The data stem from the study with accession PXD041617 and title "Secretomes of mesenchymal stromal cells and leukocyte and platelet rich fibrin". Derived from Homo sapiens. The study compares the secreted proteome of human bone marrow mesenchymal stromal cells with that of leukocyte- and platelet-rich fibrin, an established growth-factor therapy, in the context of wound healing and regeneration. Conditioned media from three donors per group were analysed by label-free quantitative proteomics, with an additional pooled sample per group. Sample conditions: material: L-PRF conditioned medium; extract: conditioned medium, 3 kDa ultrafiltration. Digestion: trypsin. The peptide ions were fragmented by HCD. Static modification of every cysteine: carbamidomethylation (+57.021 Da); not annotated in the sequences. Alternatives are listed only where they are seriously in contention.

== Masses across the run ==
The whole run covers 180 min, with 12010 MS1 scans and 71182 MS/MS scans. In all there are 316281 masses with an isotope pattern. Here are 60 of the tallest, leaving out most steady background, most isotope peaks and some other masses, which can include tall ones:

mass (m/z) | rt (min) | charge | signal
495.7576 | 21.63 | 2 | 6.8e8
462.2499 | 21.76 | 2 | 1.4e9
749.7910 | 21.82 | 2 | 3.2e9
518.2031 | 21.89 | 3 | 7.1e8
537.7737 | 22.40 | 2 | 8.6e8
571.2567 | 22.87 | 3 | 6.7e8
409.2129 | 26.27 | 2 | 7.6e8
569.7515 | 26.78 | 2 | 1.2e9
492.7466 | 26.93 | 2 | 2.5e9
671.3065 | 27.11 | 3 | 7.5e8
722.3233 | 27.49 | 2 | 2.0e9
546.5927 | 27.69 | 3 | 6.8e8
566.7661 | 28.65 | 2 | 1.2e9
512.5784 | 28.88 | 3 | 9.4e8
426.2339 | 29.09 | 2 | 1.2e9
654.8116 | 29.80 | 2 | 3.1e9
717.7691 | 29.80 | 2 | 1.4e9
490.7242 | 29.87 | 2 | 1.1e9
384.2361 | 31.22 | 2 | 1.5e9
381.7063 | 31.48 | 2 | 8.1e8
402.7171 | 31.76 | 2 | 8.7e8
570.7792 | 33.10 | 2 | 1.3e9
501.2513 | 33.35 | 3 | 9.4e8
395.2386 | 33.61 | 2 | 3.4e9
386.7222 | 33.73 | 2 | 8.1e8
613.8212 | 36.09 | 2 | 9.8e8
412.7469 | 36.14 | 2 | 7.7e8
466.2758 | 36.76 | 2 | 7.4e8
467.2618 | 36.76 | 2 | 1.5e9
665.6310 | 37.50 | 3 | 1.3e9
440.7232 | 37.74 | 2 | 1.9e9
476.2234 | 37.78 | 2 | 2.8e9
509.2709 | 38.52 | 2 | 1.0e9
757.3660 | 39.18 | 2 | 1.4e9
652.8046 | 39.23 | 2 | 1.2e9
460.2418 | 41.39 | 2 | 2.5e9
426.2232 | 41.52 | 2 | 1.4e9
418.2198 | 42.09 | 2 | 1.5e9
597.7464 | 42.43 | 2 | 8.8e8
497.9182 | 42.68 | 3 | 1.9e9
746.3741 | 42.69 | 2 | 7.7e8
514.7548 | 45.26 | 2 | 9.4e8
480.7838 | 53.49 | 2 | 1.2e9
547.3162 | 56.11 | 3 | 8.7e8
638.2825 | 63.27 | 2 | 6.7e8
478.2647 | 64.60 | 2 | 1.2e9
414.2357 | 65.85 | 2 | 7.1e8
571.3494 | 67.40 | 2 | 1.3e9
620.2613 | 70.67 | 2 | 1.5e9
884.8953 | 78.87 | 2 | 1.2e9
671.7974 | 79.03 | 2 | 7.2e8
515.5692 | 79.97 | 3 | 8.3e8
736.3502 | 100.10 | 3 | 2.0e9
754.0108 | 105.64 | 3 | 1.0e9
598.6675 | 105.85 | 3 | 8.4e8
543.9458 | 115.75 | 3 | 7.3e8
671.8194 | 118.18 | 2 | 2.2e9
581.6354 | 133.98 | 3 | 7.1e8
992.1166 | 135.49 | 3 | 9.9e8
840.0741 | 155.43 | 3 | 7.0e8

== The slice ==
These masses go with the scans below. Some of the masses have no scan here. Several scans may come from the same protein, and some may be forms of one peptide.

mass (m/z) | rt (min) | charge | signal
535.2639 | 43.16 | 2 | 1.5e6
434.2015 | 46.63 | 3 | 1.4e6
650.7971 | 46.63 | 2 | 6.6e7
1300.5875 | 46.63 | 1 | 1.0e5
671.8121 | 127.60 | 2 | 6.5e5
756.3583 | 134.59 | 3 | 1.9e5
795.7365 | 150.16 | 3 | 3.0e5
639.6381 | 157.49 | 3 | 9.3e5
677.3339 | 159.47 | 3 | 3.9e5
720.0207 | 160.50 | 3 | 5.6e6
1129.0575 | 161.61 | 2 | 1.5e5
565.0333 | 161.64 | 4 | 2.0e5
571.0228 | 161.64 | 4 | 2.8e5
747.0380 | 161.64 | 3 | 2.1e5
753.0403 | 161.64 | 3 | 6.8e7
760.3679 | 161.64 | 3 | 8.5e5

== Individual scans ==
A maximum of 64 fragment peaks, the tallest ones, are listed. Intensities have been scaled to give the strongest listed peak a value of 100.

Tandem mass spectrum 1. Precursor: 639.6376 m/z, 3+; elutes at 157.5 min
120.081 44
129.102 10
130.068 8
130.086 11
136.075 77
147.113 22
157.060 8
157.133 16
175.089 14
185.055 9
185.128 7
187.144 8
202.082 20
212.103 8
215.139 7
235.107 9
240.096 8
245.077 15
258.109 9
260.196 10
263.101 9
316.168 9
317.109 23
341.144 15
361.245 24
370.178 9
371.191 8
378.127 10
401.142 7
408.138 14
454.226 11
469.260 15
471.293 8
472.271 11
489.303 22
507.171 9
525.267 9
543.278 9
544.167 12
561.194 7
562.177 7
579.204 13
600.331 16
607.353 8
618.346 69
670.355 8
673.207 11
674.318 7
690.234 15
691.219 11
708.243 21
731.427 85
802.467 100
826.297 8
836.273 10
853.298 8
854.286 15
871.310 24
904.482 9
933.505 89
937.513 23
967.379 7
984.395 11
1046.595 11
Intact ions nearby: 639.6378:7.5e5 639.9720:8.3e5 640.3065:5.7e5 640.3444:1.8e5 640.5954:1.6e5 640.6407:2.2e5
Shortlist:
#1 SNDFDEYIMAIEQTIK 0.99
Fragment assignments: 147.113 y1 | 260.196 y2 | 361.245 y3 | 489.303 y4 | 618.346 y5 | 731.427 y6 | 802.467 y7 | 933.505 y8 | 1046.595 y9 | 202.082 b2 | 317.109 b3 | 579.204 b5 | 708.243 b6 | 871.310 b7 | 984.395 b8 | 129.102 y1-H2O | 130.086 y1-NH3 | 471.293 y4-H2O | 600.331 y5-H2O | 185.055 b2-NH3 | 561.194 b5-H2O | 562.177 b5-NH3 | 690.234 b6-H2O | 691.219 b6-NH3 | 853.298 b7-H2O | 854.286 b7-NH3 | 157.133 AI-CO internal | 185.128 AI internal | 187.144 TI-CO internal | 215.139 TI internal | 235.107 DF-CO internal | 240.096 EQ-H2O internal | 245.077 DE internal | 258.109 EQ internal | 263.101 DF internal | 316.168 IMA internal | 371.191 IEQ internal | 378.127 DFD internal | 408.138 DEY internal | 507.171 DFDE internal | 120.081 imm F | 136.075 imm Y

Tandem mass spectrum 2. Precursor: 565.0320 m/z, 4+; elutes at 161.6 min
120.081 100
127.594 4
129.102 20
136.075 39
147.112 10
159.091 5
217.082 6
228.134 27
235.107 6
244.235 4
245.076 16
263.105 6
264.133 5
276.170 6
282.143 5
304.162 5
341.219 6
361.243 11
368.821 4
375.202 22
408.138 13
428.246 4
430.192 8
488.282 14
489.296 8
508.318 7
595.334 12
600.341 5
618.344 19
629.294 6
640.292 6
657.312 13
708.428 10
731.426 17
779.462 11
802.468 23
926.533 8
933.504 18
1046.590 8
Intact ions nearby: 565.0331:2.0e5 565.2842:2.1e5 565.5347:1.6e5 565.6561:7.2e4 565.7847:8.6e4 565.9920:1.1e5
Compared with scan 1, this peptide measures about 340.21 Da heavier. Shared peaks include that scan's y1, y3, y4, y5, y6, y7, y8 and y9. Shifted by that mass: that scan's b3 to 657.312 (b6 here).
Shortlist:
#1 VQLSNDFDEYIMAIEQTIK 0.99
Fragment assignments: 147.112 y1 | 361.243 y3 | 489.296 y4 | 618.344 y5 | 731.426 y6 | 802.468 y7 | 933.504 y8 | 1046.590 y9 | 228.134 b2 | 341.219 b3 | 428.246 b4 | 657.312 b6 | 129.102 y1-H2O | 600.341 y5-H2O | 640.292 b6-NH3 | 217.082 DE-CO internal | 245.076 DE internal | 408.138 DEY internal | 430.192 LSND internal | 120.081 imm F | 136.075 imm Y

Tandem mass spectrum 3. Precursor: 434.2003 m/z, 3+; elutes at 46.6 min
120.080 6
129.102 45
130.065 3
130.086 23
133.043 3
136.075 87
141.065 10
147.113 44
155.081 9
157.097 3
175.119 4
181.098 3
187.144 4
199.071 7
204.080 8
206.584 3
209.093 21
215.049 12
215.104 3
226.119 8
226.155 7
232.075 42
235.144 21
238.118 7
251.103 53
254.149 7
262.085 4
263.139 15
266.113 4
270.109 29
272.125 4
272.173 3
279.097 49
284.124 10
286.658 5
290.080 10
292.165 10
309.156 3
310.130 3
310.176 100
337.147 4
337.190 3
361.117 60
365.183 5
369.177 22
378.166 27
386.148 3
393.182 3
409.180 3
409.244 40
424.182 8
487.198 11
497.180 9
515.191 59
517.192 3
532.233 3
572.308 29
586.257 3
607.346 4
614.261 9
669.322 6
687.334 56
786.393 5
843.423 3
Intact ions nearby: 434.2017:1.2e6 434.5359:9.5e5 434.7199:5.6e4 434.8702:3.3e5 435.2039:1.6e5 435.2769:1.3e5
Shortlist:
#1 ACEPGVDYVYK 0.99
Fragment assignments: 147.113 y1 | 310.176 y2 | 409.244 y3 | 572.308 y4 | 286.658 y4^2+ | 687.334 y5 | 843.423 y7 | 232.075 b2 | 361.117 b3 | 515.191 b5 | 614.261 b6 | 129.102 y1-H2O | 130.086 y1-NH3 | 292.165 y2-H2O | 669.322 y5-H2O | 497.180 b5-H2O | 204.080 a2 | 487.198 a5 | 155.081 PG internal | 157.097 GV internal | 215.104 VD internal | 235.144 YV-CO internal | 251.103 DY-CO internal | 254.149 PGV internal | 262.085 CE-CO internal | 263.139 YV internal | 266.113 EPG-H2O internal | 272.125 GVD internal | 279.097 DY internal | 284.124 EPG internal | 290.080 CE internal | 369.177 PGVD internal | 378.166 VDY internal | 133.043 imm C(cam) | 136.075 imm Y

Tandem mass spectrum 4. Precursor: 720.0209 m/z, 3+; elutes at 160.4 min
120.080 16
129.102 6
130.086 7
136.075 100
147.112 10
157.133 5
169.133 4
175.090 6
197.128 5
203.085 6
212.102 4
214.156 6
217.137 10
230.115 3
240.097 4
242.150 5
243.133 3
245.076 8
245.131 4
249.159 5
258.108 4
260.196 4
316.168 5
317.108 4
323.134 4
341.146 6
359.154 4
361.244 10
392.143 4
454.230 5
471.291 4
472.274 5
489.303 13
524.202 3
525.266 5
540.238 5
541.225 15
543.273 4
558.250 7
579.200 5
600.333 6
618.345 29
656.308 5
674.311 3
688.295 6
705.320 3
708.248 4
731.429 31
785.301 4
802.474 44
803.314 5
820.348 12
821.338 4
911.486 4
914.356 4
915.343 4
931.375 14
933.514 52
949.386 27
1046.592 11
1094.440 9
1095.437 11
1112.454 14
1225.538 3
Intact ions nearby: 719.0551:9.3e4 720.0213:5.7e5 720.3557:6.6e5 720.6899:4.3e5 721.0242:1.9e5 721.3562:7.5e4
Against scan 2, this peptide measures about 99.06 Da lighter. Shared peaks include scan 2's y1, y3, y4, y5, y6, y7, y8 and y9. Shifted by that mass: that scan's b6 to 558.250 (b5 here).
Shortlist:
#1 QLSNDFDEYIMAIEQTIK 0.99
Fragment assignments: 147.112 y1 | 260.196 y2 | 361.244 y3 | 489.303 y4 | 618.345 y5 | 731.429 y6 | 802.474 y7 | 933.514 y8 | 1046.592 y9 | 242.150 b2 | 558.250 b5 | 705.320 b6 | 820.348 b7 | 949.386 b8 | 1112.454 b9 | 1225.538 b10 | 129.102 y1-H2O | 130.086 y1-NH3 | 471.291 y4-H2O | 472.274 y4-NH3 | 600.333 y5-H2O | 540.238 b5-H2O | 541.225 b5-NH3 | 688.295 b6-NH3 | 803.314 b7-NH3 | 931.375 b8-H2O | 1094.440 b9-H2O | 1095.437 b9-NH3 | 214.156 a2 | 175.090 MA-CO internal | 203.085 MA internal | 212.102 QT-H2O internal | 217.137 IM-CO internal | 230.115 QT internal | 240.097 EQ-H2O internal | 243.133 IE internal | 245.076 DE internal | 245.131 IM internal | 258.108 EQ internal | 316.168 IMA internal | 317.108 SND internal | 341.146 EQT-H2O internal | 359.154 EQT internal | 392.143 FDE internal | 120.080 imm F | 136.075 imm Y

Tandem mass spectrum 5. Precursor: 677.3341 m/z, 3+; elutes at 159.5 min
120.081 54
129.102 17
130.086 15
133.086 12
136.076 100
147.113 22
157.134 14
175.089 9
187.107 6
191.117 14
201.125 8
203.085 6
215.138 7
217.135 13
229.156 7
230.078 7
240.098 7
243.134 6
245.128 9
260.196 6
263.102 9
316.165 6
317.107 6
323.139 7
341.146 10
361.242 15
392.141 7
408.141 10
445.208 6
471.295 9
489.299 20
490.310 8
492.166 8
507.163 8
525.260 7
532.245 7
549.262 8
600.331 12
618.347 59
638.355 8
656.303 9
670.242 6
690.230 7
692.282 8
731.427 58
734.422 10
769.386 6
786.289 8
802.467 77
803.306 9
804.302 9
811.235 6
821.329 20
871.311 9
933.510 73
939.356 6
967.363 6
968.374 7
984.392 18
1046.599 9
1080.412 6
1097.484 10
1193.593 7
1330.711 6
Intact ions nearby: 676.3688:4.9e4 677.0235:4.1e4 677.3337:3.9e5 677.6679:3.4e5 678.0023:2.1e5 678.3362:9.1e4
Against scan 1, the neutral mass is about 113.09 Da heavier. Recurring here: that scan's y2, y3, y4, y5, y6, y7, y8 and y9. Shifted by that mass: scan 1's b5 to 692.282 (b6 here), b6 to 821.329 (b7 here), b7 to 984.392 (b8 here), b8 to 1097.484 (b9 here).
Shortlist:
#1 LSNDFDEYIMAIEQTIK 0.99
Fragment assignments: 147.113 y1 | 260.196 y2 | 361.242 y3 | 489.299 y4 | 618.347 y5 | 731.427 y6 | 802.467 y7 | 933.510 y8 | 1046.599 y9 | 201.125 b2 | 692.282 b6 | 821.329 b7 | 984.392 b8 | 1097.484 b9 | 129.102 y1-H2O | 130.086 y1-NH3 | 471.295 y4-H2O | 600.331 y5-H2O | 803.306 b7-H2O | 804.302 b7-NH3 | 967.363 b8-NH3 | 175.089 MA-CO internal | 203.085 MA internal | 215.138 TI internal | 230.078 ND internal | 243.134 IE internal | 263.102 DF internal | 317.107 SND internal | 408.141 DEY internal | 445.208 MAIE internal | 120.081 imm F | 136.076 imm Y

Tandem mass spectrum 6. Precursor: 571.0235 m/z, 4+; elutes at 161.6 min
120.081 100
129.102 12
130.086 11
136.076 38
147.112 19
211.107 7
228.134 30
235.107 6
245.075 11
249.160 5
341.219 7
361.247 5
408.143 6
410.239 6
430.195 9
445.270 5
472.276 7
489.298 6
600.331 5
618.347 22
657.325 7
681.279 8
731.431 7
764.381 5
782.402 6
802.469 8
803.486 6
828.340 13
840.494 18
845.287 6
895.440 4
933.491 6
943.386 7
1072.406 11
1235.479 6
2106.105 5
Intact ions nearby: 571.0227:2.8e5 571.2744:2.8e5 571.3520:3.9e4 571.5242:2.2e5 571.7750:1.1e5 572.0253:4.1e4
Against scan 2, this peptide measures about 23.97 Da heavier. The peaks in common include that scan's b3, y1, y3, y4, y5, y6, y7 and y8. Shifted by that mass: that scan's b6 to 681.279.
Shortlist:
#1 VQLSNDFDEYIMAIEQTIK with an aluminium ion in place of three protons (+23.958 Da); the site is not settled 0.90
Fragment assignments: 147.112 y1 | 361.247 y3 | 489.298 y4 | 618.347 y5 | 731.431 y6 | 802.469 y7 | 933.491 y8 | 228.134 b2 | 341.219 b3 | 681.279 b6 | 828.340 b7 | 943.386 b8 | 1072.406 b9 | 1235.479 b10 | 129.102 y1-H2O | 130.086 y1-NH3 | 472.276 y4-NH3 | 600.331 y5-H2O | 211.107 b2-NH3 | 410.239 b4-H2O | 245.075 DE internal | 408.143 DEY internal | 120.081 imm F | 136.076 imm Y

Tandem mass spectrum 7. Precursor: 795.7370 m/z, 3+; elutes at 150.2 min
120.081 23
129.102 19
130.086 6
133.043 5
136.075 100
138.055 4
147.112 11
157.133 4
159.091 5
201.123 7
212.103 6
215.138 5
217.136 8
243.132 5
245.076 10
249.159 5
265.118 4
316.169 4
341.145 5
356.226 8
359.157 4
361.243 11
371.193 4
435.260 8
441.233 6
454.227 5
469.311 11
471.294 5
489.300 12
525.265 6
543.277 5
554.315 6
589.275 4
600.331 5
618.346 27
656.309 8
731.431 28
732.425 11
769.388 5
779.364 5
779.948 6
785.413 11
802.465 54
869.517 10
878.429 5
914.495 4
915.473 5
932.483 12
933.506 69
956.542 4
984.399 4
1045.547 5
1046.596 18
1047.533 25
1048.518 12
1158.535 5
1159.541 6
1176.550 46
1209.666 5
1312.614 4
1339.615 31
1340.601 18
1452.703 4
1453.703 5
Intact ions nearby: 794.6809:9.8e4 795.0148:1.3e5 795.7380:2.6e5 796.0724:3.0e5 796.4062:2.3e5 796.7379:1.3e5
Compared with scan 2, the neutral mass is about 128.09 Da heavier. Shared peaks include that scan's y1, y3, y4, y5, y6, y7, y8 and y9. Shifted by that mass: scan 2's b2 to 356.226 (b3 here), b3 to 469.311 (b4 here), b6 to 785.413 (b7 here).
Shortlist:
#1 KVQLSNDFDEYIMAIEQTIK 0.99
Fragment assignments: 147.112 y1 | 361.243 y3 | 489.300 y4 | 618.346 y5 | 731.431 y6 | 802.465 y7 | 933.506 y8 | 1046.596 y9 | 1209.666 y10 | 1453.703 y12 | 356.226 b3 | 469.311 b4 | 785.413 b7 | 932.483 b8 | 1176.550 b10 | 1339.615 b11 | 1452.703 b12 | 129.102 y1-H2O | 130.086 y1-NH3 | 471.294 y4-H2O | 600.331 y5-H2O | 1158.535 b10-H2O | 1159.541 b10-NH3 | 201.123 LS internal | 215.138 TI internal | 243.132 IE internal | 245.076 DE internal | 316.169 IMA internal | 341.145 EQT-H2O internal | 359.157 EQT internal | 371.193 IEQ internal | 120.081 imm F | 136.075 imm Y

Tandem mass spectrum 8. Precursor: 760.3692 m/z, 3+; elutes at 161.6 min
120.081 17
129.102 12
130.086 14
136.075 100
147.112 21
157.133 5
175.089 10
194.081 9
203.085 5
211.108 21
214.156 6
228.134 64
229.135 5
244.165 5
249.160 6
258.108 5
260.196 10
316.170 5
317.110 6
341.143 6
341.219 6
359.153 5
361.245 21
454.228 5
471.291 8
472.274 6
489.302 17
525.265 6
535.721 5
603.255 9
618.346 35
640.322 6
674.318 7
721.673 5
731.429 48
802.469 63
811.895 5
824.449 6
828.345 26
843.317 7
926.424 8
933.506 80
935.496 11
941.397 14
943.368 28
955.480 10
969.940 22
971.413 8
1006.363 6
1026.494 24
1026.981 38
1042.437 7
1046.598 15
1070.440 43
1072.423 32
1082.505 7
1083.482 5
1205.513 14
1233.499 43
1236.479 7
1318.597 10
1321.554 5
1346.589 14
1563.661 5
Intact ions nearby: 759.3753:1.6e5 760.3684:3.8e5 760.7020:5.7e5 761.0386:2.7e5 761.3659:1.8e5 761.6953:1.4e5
Compared with scan 2, the neutral mass is about 21.99 Da heavier. The peaks in common include that scan's y1, y3, y4, y5, y6, y7, y8 and y9.
Shortlist:
#1 VQLSNDFDEYIMAIEQTIK + a sodium ion in place of a proton (+21.982 Da) (site open) 0.90
Fragment assignments: 147.112 y1 | 260.196 y2 | 361.245 y3 | 489.302 y4 | 618.346 y5 | 731.429 y6 | 802.469 y7 | 933.506 y8 | 1046.598 y9 | 811.895 y13^2+ | 926.424 y15^2+ | 969.940 y16^2+ | 228.134 b2 | 341.219 b3 | 941.397 b8 | 1070.440 b9 | 1233.499 b10 | 1346.589 b11 | 129.102 y1-H2O | 130.086 y1-NH3 | 471.291 y4-H2O | 472.274 y4-NH3 | 211.108 b2-NH3 | 525.265 b5-NH3 | 1205.513 a10 | 1318.597 a11 | 175.089 MA-CO internal | 203.085 MA internal | 258.108 EQ internal | 316.170 IMA internal | 317.110 SND internal | 341.143 EQT-H2O internal | 359.153 EQT internal | 120.081 imm F | 136.075 imm Y

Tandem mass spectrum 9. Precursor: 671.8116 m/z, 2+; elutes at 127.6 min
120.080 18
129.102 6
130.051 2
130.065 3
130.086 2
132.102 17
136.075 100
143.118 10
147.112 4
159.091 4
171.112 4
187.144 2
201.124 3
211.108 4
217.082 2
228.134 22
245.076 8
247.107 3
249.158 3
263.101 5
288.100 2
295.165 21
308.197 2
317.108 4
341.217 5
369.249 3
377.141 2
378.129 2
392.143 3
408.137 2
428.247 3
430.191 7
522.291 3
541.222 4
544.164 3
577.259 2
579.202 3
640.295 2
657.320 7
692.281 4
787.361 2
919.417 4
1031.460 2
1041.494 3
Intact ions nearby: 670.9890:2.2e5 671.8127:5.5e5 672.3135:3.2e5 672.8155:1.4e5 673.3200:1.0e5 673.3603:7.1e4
Against scan 2, the neutral mass is about 914.49 Da lighter. Recurring here: scan 2's b2, b3, b4 and b6. Shifted by that mass: that scan's y9 to 132.102 (y1 here).
Shortlist:
#1 VQLSNDFDEYI 0.99
Fragment assignments: 132.102 y1 | 295.165 y2 | 228.134 b2 | 341.217 b3 | 428.247 b4 | 657.320 b6 | 919.417 b8 | 211.108 b2-NH3 | 640.295 b6-NH3 | 787.361 b7-NH3 | 201.124 LS internal | 217.082 DE-CO internal | 245.076 DE internal | 263.101 DF internal | 317.108 SND internal | 378.129 DFD internal | 392.143 FDE internal | 408.137 DEY internal | 430.191 LSND internal | 120.080 imm F | 136.075 imm Y

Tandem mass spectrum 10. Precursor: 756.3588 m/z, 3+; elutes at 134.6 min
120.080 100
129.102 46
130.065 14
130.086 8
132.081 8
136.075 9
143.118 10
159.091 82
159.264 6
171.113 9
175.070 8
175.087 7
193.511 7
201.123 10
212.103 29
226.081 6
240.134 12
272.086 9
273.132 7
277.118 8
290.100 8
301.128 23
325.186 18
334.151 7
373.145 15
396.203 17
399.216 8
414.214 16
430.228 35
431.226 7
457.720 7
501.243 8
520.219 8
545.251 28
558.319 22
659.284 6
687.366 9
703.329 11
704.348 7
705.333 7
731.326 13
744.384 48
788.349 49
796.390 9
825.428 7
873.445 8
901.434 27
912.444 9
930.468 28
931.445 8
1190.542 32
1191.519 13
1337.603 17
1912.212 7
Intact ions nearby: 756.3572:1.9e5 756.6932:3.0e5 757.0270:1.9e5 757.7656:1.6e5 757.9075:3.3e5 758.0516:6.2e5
Shortlist:
#1 HYLMWGLSSDFWGEKPNLS 0.99
Fragment assignments: 430.228 y4 | 558.319 y5 | 687.366 y6 | 744.384 y7 | 930.468 y8 | 301.128 b2 | 414.214 b3 | 545.251 b4 | 273.132 b4^2+ | 731.326 b5 | 788.349 b6 | 901.434 b7 | 1190.542 b10 | 1337.603 b11 | 201.123 y2-H2O | 912.444 y8-H2O | 396.203 b3-H2O | 873.445 a7 | 143.118 GL-CO internal | 171.113 GL internal | 175.070 SS internal | 212.103 PN internal | 325.186 PNL internal | 501.243 WGEK internal | 520.219 FWGE internal | 120.080 imm F | 136.075 imm Y | 159.091 imm W

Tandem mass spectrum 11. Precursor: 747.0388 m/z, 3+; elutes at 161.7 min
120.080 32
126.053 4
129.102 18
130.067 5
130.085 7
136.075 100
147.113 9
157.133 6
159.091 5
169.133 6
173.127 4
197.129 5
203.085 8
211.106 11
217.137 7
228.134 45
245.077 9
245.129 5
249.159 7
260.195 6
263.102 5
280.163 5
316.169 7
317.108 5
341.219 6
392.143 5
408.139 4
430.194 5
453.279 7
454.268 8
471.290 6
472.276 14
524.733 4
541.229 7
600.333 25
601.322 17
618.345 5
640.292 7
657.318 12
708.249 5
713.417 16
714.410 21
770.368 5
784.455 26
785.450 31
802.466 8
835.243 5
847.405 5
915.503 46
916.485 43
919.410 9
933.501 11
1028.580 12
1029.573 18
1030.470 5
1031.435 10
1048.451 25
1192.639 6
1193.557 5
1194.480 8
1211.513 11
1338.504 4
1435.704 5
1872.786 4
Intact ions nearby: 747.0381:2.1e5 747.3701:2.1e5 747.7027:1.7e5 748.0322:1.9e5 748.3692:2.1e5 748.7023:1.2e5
Shortlist: no peptide assigned

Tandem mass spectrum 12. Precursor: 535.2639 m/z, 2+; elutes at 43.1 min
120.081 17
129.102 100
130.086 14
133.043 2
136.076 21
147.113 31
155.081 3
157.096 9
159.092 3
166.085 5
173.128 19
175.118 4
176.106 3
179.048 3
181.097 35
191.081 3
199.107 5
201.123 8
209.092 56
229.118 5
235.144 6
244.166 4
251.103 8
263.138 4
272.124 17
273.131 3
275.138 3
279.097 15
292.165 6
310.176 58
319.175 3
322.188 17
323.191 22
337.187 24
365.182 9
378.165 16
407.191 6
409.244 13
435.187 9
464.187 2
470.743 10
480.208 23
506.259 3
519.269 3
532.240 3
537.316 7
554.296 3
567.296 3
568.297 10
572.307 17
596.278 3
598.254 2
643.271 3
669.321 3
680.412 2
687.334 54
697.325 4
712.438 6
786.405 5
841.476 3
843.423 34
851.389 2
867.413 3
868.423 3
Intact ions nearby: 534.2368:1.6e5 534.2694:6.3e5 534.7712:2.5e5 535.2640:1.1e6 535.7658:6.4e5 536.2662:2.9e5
Against scan 3, the neutral mass is about 231.07 Da lighter. The peaks in common include that scan's y1, y2, y3, y4, y5 and y7.
Shortlist:
#1 EPGVDYVYK 0.99
Fragment assignments: 147.113 y1 | 310.176 y2 | 409.244 y3 | 572.307 y4 | 687.334 y5 | 786.405 y6 | 843.423 y7 | 470.743 y8^2+ | 129.102 y1-H2O | 130.086 y1-NH3 | 292.165 y2-H2O | 554.296 y4-H2O | 669.321 y5-H2O | 209.092 b2-H2O | 365.182 b4-H2O | 480.208 b5-H2O | 643.271 b6-H2O | 199.107 a2 | 155.081 PG internal | 157.096 GV internal | 235.144 YV-CO internal | 251.103 DY-CO internal | 263.138 YV internal | 272.124 GVD internal | 279.097 DY internal | 378.165 VDY internal | 435.187 GVDY internal | 532.240 PGVDY internal | 136.076 imm Y

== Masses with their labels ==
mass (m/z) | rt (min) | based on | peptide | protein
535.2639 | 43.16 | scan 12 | EPGVDYVYK | C3
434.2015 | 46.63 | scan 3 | ACEPGVDYVYK | C3
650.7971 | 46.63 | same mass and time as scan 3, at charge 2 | ACEPGVDYVYK | C3
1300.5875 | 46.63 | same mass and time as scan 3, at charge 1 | ACEPGVDYVYK | C3
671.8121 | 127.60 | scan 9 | VQLSNDFDEYI | C3
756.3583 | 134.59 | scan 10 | HYLMWGLSSDFWGEKPNLS | C3
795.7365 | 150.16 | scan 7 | KVQLSNDFDEYIMAIEQTIK | C3
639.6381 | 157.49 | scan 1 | SNDFDEYIMAIEQTIK | C3
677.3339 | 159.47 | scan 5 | LSNDFDEYIMAIEQTIK | C3
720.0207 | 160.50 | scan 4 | QLSNDFDEYIMAIEQTIK | C3
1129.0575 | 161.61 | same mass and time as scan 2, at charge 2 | VQLSNDFDEYIMAIEQTIK | C3
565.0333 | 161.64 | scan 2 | VQLSNDFDEYIMAIEQTIK | C3
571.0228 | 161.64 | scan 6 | VQLSNDFDEYIMAIEQTIK, carrying an aluminium ion in place of three protons (+23.958 Da) at an undetermined site | C3
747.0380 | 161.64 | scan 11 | not assigned | -
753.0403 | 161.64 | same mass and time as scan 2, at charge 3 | VQLSNDFDEYIMAIEQTIK | C3
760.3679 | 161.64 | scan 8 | VQLSNDFDEYIMAIEQTIK with a sodium ion in place of a proton (+21.982 Da); the site is not settled | C3

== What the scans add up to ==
- Scans 1, 2, 3, 4, 5, 6, 7, 8, 9, 10 and 12: 9 peptides of Complement C3 (C3, P01024). These scans cover residues 1536-1546, 1551-1570 and 1601-1619 of its 1663 residues.